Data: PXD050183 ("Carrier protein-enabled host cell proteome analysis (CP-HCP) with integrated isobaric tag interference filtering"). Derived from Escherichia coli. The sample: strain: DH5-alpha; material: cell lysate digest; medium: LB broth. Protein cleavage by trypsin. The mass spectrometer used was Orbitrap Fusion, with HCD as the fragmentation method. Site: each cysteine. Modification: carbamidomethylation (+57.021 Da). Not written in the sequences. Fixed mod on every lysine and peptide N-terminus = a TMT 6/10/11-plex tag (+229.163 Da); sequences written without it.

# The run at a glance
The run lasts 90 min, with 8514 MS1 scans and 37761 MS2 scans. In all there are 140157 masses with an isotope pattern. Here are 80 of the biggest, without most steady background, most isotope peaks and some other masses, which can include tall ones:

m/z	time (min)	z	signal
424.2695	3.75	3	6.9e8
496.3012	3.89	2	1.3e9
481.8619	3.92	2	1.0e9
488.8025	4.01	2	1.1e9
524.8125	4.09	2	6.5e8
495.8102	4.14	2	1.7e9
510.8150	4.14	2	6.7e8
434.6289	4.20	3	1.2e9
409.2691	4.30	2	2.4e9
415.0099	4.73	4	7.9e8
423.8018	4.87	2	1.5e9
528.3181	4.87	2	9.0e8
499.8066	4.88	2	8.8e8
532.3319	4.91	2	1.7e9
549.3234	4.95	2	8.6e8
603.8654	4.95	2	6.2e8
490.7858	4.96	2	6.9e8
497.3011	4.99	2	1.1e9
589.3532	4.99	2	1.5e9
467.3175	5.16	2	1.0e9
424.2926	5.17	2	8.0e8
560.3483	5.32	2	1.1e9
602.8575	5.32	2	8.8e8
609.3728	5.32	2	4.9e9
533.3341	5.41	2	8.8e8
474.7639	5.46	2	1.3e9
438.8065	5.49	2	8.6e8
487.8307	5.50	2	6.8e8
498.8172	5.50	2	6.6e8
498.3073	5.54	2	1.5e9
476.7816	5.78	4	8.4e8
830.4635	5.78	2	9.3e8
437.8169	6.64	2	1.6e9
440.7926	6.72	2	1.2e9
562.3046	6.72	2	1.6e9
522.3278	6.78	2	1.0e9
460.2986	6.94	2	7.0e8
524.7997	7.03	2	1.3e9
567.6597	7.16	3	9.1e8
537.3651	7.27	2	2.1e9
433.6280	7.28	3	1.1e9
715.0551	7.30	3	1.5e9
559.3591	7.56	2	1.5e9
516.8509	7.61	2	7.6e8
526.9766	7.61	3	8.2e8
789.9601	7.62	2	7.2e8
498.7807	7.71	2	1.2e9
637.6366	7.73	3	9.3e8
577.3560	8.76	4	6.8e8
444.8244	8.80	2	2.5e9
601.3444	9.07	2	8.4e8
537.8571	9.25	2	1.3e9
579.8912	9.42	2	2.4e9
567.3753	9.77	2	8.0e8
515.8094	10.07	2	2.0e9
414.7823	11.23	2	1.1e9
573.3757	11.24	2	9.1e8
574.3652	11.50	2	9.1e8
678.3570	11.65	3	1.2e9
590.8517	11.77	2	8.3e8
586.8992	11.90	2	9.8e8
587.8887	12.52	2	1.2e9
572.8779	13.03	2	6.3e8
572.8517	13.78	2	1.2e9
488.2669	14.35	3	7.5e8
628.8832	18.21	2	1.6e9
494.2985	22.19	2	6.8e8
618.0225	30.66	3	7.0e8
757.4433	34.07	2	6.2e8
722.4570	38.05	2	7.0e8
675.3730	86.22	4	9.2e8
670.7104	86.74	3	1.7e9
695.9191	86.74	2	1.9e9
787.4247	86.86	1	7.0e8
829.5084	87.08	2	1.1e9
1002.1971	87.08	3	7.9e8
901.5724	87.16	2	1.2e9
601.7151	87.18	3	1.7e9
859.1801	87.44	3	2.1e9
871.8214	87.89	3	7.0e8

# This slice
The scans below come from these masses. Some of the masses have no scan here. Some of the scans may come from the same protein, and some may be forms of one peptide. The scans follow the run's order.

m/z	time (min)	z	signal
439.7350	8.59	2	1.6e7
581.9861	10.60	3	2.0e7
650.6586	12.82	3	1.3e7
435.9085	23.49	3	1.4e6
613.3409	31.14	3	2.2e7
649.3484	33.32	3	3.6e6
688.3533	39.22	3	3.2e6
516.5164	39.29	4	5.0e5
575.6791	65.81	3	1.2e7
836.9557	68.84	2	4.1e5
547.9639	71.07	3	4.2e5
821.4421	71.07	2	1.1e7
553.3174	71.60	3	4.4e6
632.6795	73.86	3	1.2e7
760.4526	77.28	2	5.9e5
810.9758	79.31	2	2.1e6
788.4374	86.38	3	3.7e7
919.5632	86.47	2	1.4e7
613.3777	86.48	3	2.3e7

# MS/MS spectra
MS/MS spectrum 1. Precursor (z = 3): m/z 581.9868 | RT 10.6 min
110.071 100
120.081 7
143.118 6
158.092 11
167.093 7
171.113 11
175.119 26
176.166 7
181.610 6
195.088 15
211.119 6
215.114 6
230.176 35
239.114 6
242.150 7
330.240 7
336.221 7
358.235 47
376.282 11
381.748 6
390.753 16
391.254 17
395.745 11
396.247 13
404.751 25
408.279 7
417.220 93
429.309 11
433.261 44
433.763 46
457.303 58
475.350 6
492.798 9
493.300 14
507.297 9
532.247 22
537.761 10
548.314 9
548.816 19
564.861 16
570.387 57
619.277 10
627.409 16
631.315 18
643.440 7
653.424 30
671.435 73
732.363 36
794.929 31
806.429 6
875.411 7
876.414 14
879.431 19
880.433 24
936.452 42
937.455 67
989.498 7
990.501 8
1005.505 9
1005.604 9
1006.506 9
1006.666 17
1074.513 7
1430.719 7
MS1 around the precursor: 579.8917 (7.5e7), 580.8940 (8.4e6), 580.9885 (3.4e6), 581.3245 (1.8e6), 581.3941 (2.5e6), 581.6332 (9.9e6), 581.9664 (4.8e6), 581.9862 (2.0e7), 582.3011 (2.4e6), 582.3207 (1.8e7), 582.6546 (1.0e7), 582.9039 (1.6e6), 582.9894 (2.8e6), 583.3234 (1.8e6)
Proposed peptides:
- QVLTHGFTVDGQGR (high, 99%)
Peak labels:
110.071,H immonium
120.081,F immonium
158.092,y1-NH3
167.093,int. HG-CO
175.119,y1
195.088,int. HG
211.119,int. TH-CO
215.114,y2-NH3
239.114,int. TH
395.745,b5-H2O++
404.751,b5++
417.220,y4
433.261,b6++
433.763,b6++ iso1
532.247,y5
548.314,b8-H2O++
570.387,b3
631.315,y6
653.424,b4-H2O
671.435,b4
732.363,y7
879.431,y8
936.452,y9

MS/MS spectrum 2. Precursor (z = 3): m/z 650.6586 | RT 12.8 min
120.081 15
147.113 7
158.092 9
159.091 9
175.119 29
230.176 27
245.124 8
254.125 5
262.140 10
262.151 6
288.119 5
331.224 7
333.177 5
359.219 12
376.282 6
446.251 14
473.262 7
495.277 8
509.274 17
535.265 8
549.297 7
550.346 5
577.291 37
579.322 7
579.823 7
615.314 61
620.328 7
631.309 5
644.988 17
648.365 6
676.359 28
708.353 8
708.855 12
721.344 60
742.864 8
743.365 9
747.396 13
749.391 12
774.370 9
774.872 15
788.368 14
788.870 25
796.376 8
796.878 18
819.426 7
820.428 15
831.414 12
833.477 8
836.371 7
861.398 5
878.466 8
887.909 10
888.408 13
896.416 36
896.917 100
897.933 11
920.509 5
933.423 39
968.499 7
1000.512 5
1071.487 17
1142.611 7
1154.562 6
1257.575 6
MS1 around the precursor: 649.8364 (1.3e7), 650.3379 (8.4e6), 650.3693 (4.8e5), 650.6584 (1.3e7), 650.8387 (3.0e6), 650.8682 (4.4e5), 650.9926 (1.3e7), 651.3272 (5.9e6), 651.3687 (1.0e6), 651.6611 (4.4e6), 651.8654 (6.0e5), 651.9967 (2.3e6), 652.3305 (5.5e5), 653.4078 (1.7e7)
Proposed peptides:
- ESMVANRPDWCISR (high, 99%)
Peak labels:
158.092,y1-NH3
159.091,W immonium
175.119,y1
245.124,y2-NH3
262.151,y2
331.224,a1
359.219,b1
446.251,b2
509.274,b7++
535.265,y4
549.297,a3
577.291,b3
615.314,b9++
644.988,prec-NH3+++
648.365,a4
676.359,b4
708.353,b10++
708.855,b10++ iso1
721.344,y5
747.396,b5
788.368,b11++
788.870,b11++ iso1
796.376,y13++
836.371,y6
888.408,b13++
933.423,y7
1000.512,b7-NH3
1257.575,y10-NH3

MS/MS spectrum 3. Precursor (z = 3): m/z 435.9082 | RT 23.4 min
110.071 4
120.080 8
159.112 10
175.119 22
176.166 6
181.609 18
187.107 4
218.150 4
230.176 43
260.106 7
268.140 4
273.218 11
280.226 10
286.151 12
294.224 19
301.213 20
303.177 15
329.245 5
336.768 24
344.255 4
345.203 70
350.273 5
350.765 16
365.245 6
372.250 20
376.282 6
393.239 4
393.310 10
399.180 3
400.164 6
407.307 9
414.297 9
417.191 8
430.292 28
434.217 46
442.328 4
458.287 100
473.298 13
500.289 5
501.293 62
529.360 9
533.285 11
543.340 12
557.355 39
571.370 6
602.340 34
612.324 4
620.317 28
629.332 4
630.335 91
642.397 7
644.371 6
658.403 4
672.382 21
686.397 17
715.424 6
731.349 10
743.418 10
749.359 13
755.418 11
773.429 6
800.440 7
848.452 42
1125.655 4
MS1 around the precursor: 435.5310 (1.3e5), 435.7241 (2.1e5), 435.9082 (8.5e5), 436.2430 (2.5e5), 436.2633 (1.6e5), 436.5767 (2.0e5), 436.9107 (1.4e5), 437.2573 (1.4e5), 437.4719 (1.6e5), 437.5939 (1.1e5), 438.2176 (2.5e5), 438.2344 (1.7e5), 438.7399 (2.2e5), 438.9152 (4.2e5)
Proposed peptides:
- DLVESVMQR (high, 99%)
Peak labels:
159.112,int. SV-CO
175.119,y1
187.107,int. SV
260.106,int. MQ
286.151,y2-NH3
303.177,y2
417.191,y3-NH3
434.217,y3
533.285,y4
620.317,y5
686.397,b4
731.349,y6-H2O
749.359,y6
755.418,b5-H2O
773.429,b5

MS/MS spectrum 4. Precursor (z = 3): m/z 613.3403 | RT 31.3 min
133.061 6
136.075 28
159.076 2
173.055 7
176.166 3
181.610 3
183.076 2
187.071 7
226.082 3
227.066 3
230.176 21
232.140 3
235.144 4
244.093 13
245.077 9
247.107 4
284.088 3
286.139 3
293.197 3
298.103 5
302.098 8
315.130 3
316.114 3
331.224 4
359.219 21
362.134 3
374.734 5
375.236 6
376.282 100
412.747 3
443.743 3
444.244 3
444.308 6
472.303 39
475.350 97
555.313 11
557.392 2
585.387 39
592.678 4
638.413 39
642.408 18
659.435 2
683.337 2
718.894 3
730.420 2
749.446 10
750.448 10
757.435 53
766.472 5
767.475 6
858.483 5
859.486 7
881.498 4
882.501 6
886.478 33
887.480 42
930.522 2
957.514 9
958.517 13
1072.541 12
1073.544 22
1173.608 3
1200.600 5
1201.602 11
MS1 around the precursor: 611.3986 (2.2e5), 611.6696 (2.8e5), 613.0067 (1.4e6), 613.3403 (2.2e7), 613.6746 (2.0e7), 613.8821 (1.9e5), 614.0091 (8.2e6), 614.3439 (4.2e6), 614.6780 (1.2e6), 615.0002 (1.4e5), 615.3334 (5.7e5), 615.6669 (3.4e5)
Proposed peptides:
- EILGDEADQYVK (high, 99%)
Peak labels:
136.075,Y immonium
159.076,int. AD-CO
173.055,int. GD
187.071,int. AD
227.066,int. DE-H2O
244.093,int. DQ
245.077,int. DE
284.088,int. GDE-H2O
286.139,int. LGD
298.103,int. DEA-H2O
302.098,int. GDE
315.130,int. ADQ
316.114,int. DEA
331.224,a1
359.219,b1
376.282,y1
444.308,a2
472.303,b2
475.350,y2
557.392,a3
585.387,b3
638.413,y3
642.408,b4
749.446,y4-NH3
757.435,b5
766.472,y4
858.483,a6
881.498,y5
886.478,b6
957.514,b7
1072.541,b8
1200.600,b9

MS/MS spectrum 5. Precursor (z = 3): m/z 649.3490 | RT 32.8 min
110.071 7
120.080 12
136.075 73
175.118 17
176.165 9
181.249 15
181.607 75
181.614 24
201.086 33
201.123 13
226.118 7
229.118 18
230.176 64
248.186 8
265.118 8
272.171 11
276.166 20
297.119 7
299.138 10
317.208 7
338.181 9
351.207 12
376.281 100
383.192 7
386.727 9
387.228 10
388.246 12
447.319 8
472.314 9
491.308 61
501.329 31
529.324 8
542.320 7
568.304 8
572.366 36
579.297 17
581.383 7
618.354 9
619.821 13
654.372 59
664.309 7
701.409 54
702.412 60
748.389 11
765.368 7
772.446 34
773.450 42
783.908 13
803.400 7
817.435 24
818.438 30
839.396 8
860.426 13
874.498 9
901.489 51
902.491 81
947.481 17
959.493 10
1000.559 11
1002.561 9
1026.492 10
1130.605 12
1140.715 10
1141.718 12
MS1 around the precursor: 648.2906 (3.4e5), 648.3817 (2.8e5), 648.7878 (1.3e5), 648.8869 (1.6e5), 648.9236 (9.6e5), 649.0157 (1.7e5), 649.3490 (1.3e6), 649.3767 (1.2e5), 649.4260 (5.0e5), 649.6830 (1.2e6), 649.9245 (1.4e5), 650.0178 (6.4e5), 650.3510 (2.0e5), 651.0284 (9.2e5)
Proposed peptides:
- SALAEAEVEYYDK (high, 99%)
Peak labels:
136.075,Y immonium
317.208,b1
376.281,y1
388.246,b2
491.308,y2
501.329,b3
572.366,b4
654.372,y3
701.409,b5
772.446,b6
817.435,y4
901.489,b7
1000.559,b8

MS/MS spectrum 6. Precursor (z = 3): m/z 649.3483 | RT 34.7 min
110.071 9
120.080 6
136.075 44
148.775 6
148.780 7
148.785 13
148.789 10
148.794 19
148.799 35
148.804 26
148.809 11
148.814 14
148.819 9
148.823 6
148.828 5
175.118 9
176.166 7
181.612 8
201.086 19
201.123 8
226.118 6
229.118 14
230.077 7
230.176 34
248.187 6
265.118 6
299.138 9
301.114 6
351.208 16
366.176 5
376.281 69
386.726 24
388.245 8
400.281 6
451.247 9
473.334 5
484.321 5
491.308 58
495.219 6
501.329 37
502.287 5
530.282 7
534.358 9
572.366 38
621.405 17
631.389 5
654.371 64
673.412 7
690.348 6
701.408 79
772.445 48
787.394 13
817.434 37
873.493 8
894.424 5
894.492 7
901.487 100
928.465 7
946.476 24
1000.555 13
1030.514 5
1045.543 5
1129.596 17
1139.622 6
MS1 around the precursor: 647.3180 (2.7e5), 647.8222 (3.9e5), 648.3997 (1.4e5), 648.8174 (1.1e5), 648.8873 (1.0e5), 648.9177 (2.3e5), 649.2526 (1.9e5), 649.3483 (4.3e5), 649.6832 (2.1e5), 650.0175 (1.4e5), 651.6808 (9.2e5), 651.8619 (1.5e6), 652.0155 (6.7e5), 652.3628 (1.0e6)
Same precursor as scan 5, but 2 min later. The peaks in common include that scan's b5, b6, b7, b8, y1, y2, y3 and y4.
Proposed peptides:
- SALAEAEVEYYDK (high, 99%)
Peak labels:
136.075,Y immonium
201.086,int. AE
201.123,int. EV-CO
229.118,int. EV
376.281,y1
388.245,b2
473.334,a3
491.308,y2
501.329,b3
572.366,b4
654.371,y3
673.412,a5
701.408,b5
772.445,b6
817.434,y4
873.493,a7
901.487,b7
928.465,y5-H2O
946.476,y5
1000.555,b8
1045.543,y6
1129.596,b9

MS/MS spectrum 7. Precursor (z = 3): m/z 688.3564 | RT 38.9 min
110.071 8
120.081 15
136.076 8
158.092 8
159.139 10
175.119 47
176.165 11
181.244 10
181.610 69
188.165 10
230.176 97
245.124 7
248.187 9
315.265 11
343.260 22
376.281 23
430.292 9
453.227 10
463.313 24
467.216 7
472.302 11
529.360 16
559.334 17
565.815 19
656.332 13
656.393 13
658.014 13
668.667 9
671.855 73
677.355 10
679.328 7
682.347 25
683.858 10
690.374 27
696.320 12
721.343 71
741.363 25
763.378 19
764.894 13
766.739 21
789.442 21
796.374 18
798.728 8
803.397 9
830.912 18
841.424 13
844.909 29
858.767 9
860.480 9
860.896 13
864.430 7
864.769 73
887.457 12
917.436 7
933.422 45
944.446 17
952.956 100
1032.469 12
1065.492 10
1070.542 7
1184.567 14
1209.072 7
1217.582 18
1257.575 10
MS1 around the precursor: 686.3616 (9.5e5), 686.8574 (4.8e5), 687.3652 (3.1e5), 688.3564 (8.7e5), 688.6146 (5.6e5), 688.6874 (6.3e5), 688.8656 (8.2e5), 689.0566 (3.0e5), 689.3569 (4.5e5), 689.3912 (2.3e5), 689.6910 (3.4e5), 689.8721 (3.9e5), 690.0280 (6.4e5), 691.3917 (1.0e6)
Compared with scan 2, the neutral mass is about 113.09 Da heavier. Shared peaks include that scan's y1, y5, y7 and y13++. Shifted by that mass: scan 2's b1 to 472.302 (b2 here), b2 to 559.334 (b3 here), b3 to 690.374 (b4 here), b4 to 789.442 (b5 here), b5 to 860.480 (b6 here).
Proposed peptides:
- IESMVANRPDWCISR (high, 99%)
Peak labels:
158.092,y1-NH3
175.119,y1
245.124,y2-NH3
315.265,a1
343.260,b1
467.216,y7++
472.302,b2
559.334,b3
565.815,b8++
671.855,b10++
682.347,prec-H2O+++
690.374,b4
721.343,y5
764.894,b11++
789.442,b5
796.374,y13++
844.909,b12++
860.480,b6
860.896,y14++
933.422,y7
1257.575,y10-NH3

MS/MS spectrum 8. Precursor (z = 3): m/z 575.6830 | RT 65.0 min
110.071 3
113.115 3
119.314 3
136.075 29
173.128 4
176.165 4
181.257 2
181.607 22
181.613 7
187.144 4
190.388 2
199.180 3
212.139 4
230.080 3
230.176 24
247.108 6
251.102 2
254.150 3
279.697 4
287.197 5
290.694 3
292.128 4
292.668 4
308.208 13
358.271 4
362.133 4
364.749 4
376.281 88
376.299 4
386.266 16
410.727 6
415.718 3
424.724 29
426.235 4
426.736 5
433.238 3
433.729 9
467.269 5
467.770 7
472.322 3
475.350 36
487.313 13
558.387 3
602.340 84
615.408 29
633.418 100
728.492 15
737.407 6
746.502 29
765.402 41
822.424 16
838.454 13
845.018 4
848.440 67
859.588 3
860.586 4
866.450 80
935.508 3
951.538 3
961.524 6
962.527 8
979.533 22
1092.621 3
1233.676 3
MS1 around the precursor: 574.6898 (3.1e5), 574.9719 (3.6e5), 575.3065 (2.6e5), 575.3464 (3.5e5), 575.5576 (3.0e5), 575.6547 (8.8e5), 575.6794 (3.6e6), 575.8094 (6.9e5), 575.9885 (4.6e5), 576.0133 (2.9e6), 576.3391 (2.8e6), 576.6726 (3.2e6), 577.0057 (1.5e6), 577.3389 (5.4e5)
Proposed peptides:
- GVTDYTILGTVK (high, 99%)
Peak labels:
136.075,Y immonium
279.697,y3-H2O++
287.197,b1
308.208,y4-H2O++
358.271,a2
364.749,y5-H2O++
376.281,y1
386.266,b2
475.350,y2
487.313,b3
558.387,y3-H2O
602.340,b4
615.408,y4-H2O
633.418,y4
728.492,y5-H2O
737.407,a5
746.502,y5
765.402,b5
838.454,a6
848.440,b6-H2O
859.588,y6
866.450,b6
951.538,a7
961.524,b7-H2O
979.533,b7
1092.621,b8

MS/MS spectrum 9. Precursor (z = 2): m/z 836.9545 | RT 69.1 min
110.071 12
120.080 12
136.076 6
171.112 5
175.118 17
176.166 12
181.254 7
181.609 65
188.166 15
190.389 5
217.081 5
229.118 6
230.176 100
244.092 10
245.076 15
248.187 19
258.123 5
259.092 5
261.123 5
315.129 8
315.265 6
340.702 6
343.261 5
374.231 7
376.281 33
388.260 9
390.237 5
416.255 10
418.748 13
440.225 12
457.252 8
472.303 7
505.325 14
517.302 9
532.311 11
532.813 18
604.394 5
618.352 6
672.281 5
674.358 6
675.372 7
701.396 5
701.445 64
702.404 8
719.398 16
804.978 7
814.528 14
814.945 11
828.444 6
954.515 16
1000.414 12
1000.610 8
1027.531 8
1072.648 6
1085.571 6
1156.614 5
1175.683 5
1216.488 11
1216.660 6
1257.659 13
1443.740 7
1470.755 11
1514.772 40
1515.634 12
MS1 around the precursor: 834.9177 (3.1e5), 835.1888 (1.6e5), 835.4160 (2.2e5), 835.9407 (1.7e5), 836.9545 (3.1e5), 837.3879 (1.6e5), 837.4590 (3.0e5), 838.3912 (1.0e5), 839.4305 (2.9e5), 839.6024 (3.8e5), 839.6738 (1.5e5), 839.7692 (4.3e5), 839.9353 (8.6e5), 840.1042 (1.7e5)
Proposed peptides:
- WTTTPWTLPANR (high, 99%)
Peak labels:
175.118,y1
388.260,a1
416.255,b1
440.225,y4-NH3
457.252,y4
517.302,b2
618.352,b3
701.396,b4-H2O
719.398,b4
828.444,prec-NH3++
954.515,y8
1085.571,b7-H2O
1156.614,y10
1216.660,b8
1257.659,y11

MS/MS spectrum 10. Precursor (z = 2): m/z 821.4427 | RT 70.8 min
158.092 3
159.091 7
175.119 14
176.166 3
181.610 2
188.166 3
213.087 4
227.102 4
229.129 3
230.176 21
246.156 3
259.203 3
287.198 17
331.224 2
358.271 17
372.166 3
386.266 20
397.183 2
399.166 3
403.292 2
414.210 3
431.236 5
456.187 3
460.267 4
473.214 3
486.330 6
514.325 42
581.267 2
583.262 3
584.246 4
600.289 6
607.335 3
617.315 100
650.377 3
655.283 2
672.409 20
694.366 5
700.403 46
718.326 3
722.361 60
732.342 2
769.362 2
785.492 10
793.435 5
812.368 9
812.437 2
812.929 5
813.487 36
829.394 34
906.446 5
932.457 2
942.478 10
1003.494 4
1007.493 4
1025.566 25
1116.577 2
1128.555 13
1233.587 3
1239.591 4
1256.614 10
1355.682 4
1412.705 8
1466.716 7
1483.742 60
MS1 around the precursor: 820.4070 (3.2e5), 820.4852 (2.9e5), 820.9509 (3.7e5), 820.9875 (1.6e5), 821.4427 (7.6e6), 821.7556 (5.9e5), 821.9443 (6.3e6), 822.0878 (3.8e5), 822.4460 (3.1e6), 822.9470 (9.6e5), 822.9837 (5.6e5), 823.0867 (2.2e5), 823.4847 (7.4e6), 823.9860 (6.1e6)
Proposed peptides:
- GVQWIPDWGQAR (high, 99%)
Peak labels:
158.092,y1-NH3
159.091,W immonium
175.119,y1
213.087,int. PD
229.129,y2-NH3
246.156,y2
372.166,int. WGQ
399.166,int. PDW
414.210,y4-NH3
431.236,y4
456.187,int. PDWG
584.246,int. PDWGQ
600.289,y5-NH3
617.315,y5
655.283,int. PDWGQA
700.403,b4
732.342,y6
812.368,y7-NH3
812.437,prec-H2O++
812.929,prec-NH3++
813.487,b5
829.394,y7
942.478,y8
1025.566,b7
1128.555,y9
1239.591,y10-NH3
1256.614,y10
1355.682,y11

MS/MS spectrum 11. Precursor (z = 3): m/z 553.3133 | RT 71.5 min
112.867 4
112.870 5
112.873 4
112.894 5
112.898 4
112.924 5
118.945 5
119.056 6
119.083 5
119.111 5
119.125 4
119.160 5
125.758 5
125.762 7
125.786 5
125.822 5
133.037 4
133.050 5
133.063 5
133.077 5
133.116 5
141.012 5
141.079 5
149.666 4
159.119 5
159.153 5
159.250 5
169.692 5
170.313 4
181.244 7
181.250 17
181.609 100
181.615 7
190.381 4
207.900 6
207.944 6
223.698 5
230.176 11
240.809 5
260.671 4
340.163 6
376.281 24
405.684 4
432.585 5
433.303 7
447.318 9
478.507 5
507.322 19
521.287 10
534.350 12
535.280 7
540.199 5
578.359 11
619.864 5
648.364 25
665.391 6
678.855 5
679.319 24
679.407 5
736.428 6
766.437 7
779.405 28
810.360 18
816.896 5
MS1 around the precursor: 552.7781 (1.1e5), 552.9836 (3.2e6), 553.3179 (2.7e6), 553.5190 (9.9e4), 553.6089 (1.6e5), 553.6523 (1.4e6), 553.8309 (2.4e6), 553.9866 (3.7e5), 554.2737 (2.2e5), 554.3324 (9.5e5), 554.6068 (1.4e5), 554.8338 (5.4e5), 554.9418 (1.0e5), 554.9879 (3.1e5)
Proposed peptides:
- MSSLMISTAMK (high, 99%)
Peak labels:
376.281,y1
507.322,y2
535.280,b3
578.359,y3
648.364,b4
679.407,y4
766.437,y5
779.405,b5

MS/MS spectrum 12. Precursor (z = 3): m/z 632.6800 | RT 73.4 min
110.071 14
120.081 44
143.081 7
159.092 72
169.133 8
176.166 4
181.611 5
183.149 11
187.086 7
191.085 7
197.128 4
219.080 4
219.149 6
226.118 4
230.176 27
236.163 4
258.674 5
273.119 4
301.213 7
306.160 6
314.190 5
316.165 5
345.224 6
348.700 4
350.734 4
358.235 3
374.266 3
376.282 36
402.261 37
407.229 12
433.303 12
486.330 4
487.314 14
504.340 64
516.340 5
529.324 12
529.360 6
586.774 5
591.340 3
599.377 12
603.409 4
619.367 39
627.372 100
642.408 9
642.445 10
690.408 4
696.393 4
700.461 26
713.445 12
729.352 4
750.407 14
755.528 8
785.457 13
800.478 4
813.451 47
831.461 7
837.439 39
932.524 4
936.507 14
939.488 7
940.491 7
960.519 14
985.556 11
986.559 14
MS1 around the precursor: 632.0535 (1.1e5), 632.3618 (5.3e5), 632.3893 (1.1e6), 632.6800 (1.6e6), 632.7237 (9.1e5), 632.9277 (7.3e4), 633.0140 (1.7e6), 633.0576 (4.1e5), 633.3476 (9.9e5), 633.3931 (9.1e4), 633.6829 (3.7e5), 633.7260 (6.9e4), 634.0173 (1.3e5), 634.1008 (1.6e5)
Proposed peptides:
- ATPQWFVSMDQK (high, 99%)
Peak labels:
120.081,F immonium
159.092,W immonium
191.085,int. SM-CO
219.080,int. SM
226.118,int. PQ
301.213,b1
374.266,a2
376.282,y1
402.261,b2
486.330,y2-H2O
487.314,y2-NH3
504.340,y2
599.377,a4
619.367,y3
627.372,b4
750.407,y4
785.457,a5
813.451,b5
837.439,y5
932.524,a6
936.507,y6
960.519,b6
Likely co-fragmented peptide: LADIASGQPLPVAGK, 3+, precursor 632.39. Ions: y2 433.303, b3 529.324, y4 603.409, b4 642.408, y5 700.461, b5 713.445, b6 800.478, b8 985.556

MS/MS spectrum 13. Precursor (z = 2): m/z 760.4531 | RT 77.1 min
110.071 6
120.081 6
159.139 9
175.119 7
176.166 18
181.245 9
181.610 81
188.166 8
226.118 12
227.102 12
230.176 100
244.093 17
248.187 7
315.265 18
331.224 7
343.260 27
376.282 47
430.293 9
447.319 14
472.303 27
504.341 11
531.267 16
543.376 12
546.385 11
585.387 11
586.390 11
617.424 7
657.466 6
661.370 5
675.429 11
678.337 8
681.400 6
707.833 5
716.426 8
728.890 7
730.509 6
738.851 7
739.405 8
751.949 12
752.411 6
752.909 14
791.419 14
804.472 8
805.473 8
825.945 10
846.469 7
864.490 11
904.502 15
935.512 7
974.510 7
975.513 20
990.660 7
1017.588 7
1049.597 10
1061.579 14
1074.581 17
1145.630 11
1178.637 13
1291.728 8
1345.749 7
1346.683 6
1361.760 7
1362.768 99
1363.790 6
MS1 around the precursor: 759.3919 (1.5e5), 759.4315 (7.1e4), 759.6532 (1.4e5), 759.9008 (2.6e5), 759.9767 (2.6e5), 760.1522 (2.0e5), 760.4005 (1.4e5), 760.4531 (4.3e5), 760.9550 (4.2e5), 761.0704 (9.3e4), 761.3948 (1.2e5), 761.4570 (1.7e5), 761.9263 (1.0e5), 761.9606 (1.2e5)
Proposed peptides:
- LELMEEVAK (high, 99%)
Peak labels:
315.265,a1
343.260,b1
376.282,y1
430.293,y2-NH3
447.319,y2
472.303,b2
546.385,y3
585.387,b3
675.429,y4
716.426,b4
751.949,prec-NH3++
804.472,y5
935.512,y6
974.510,b6

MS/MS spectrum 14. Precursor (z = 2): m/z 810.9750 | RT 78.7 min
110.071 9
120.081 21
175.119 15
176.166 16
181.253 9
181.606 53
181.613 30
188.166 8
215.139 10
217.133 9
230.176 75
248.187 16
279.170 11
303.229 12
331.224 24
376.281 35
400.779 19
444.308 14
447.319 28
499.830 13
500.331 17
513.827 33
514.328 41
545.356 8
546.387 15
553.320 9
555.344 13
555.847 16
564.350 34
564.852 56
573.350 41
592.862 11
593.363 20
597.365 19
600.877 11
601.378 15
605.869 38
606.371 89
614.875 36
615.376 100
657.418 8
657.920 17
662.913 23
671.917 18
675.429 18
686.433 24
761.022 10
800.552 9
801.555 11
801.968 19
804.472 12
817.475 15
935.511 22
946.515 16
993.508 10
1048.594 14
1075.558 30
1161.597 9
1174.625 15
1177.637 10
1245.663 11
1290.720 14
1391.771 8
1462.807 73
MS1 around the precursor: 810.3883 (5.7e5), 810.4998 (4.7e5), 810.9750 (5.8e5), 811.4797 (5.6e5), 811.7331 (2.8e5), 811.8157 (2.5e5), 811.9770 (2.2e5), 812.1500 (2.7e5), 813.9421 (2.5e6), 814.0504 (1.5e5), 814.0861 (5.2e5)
Relative to scan 13, the neutral mass is about 101.04 Da heavier. The peaks in common include scan 13's y1, y2, y3, y4, y5 and y6. Moved by the same mass: scan 13's b1 to 444.308 (b2 here), b2 to 573.350 (b3 here), b3 to 686.433 (b4 here), b4 to 817.475 (b5 here), b6 to 1075.558 (b7 here).
Proposed peptides:
- TLELMEEVAK (high, 99%)
Peak labels:
303.229,a1
331.224,b1
376.281,y1
444.308,b2
447.319,y2
545.356,a3
546.387,y3
555.344,b3-H2O
573.350,b3
657.418,y4-H2O
675.429,y4
686.433,b4
801.968,prec-H2O++
804.472,y5
817.475,b5
935.511,y6
946.515,b6
1048.594,y7
1075.558,b7
1174.625,b8
1177.637,y8
1245.663,b9
1290.720,y9

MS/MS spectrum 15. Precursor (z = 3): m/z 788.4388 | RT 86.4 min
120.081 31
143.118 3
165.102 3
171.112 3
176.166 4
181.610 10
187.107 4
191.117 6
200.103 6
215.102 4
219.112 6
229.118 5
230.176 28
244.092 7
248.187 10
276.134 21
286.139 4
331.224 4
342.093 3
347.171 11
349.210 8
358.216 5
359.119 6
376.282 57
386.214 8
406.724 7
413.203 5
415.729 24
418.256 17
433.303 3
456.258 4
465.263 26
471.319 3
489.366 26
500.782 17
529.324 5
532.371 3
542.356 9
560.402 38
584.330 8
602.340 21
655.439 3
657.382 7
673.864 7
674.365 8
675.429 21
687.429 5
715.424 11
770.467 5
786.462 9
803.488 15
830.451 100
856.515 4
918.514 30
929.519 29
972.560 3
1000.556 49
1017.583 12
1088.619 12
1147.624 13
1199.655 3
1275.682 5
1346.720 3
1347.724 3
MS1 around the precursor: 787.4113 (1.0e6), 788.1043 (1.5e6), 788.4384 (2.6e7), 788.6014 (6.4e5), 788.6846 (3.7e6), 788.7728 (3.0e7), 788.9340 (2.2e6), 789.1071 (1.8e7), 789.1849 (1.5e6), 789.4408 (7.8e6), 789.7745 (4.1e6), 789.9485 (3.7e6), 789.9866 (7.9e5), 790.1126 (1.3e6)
Proposed peptides:
- TSPSIDVAFQAVDQDALK (high, 99%)
Peak labels:
120.081,F immonium
143.118,int. VA-CO
171.112,int. VA
187.107,int. DV-CO
191.117,int. AF-CO
200.103,int. QA
215.102,int. DV
219.112,int. AF
229.118,int. ID
244.092,int. DQ
276.134,int. FQ
286.139,int. DVA
331.224,b1
347.171,int. AFQ
359.119,int. DQD
376.282,y1
413.203,int. PSID
418.256,b2
489.366,y2
500.782,y7-NH3++
560.402,y3
584.330,b4-H2O
602.340,b4
673.864,y10-NH3++
674.365,y10-NH3++ iso1
675.429,y4
687.429,a5
715.424,b5
786.462,y5-NH3
803.488,y5
830.451,b6
918.514,y6
929.519,b7
972.560,a8
1000.556,b8
1017.583,y7
1088.619,y8
1147.624,b9
1199.655,y9-NH3
1275.682,b10
1346.720,b11
1347.724,b11 iso1

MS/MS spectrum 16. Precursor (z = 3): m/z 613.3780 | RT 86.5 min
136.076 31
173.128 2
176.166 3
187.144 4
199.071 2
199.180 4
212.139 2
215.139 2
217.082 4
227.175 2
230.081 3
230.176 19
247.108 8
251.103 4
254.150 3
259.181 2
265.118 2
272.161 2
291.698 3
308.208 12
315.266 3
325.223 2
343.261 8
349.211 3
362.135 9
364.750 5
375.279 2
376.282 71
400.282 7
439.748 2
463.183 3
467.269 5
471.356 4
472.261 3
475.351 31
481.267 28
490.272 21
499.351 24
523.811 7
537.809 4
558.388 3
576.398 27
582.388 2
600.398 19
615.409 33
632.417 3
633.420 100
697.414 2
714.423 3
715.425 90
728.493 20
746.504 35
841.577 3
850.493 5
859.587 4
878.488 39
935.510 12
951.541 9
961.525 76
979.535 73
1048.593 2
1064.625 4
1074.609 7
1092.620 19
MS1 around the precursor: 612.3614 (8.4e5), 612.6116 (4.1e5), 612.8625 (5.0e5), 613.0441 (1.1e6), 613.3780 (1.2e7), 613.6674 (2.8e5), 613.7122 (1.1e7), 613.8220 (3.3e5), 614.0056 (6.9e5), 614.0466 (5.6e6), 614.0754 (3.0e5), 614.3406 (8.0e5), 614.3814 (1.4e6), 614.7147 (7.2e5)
Compared with scan 8, this peptide measures about 113.09 Da heavier. The peaks in common include scan 8's y1, y2, y4, y5 and y6. Shifted by that mass: that scan's b1 to 400.282 (b2 here), b2 to 499.351 (b3 here), b3 to 600.398 (b4 here), b4 to 715.425 (b5 here), b5 to 878.488 (b6 here).
Proposed peptides:
- IGVTDYTILGTVK (high, 99%)
Peak labels:
136.076,Y immonium
308.208,y4-H2O++
315.266,a1
343.261,b1
364.750,y5-H2O++
376.282,y1
400.282,b2
471.356,a3
475.351,y2
499.351,b3
558.388,y3-H2O
576.398,y3
582.388,b4-H2O
600.398,b4
615.409,y4-H2O
633.420,y4
697.414,b5-H2O
715.425,b5
728.493,y5-H2O
746.504,y5
841.577,y6-H2O
850.493,a6
859.587,y6
878.488,b6
951.541,a7
961.525,b7-H2O
979.535,b7
1064.625,a8
1074.609,b8-H2O
1092.620,b8

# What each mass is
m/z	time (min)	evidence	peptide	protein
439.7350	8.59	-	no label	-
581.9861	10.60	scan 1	QVLTHGFTVDGQGR	ileS
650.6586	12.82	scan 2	ESMVANRPDWCISR	ileS
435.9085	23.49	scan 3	DLVESVMQR	ileS
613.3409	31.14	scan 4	EILGDEADQYVK	ileS
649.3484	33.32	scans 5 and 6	SALAEAEVEYYDK	ileS
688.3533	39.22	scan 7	IESMVANRPDWCISR	ileS
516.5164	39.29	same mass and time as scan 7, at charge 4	IESMVANRPDWCISR	ileS
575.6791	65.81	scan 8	GVTDYTILGTVK	ileS
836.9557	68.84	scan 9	WTTTPWTLPANR	ileS
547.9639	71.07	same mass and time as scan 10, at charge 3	GVQWIPDWGQAR	ileS
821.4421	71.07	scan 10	GVQWIPDWGQAR	ileS
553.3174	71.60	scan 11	MSSLMISTAMK	ileS
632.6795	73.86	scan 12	ATPQWFVSMDQK	ileS
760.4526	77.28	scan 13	LELMEEVAK	ileS
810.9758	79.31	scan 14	TLELMEEVAK	ileS
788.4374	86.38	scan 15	TSPSIDVAFQAVDQDALK	ileS
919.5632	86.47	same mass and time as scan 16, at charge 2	IGVTDYTILGTVK	ileS
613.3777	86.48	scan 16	IGVTDYTILGTVK	ileS

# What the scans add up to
- Scans 1, 2, 3, 4, 5, 6, 7, 8, 9, 10, 11, 12, 13, 14, 15 and 16: 15 peptides of Isoleucine--tRNA ligase (ileS, P00956). These scans cover residues 193-223, 240-251, 276-297, 417-428, 440-466, 489-498, 515-526, 571-581 and 588-601 of its 938 residues.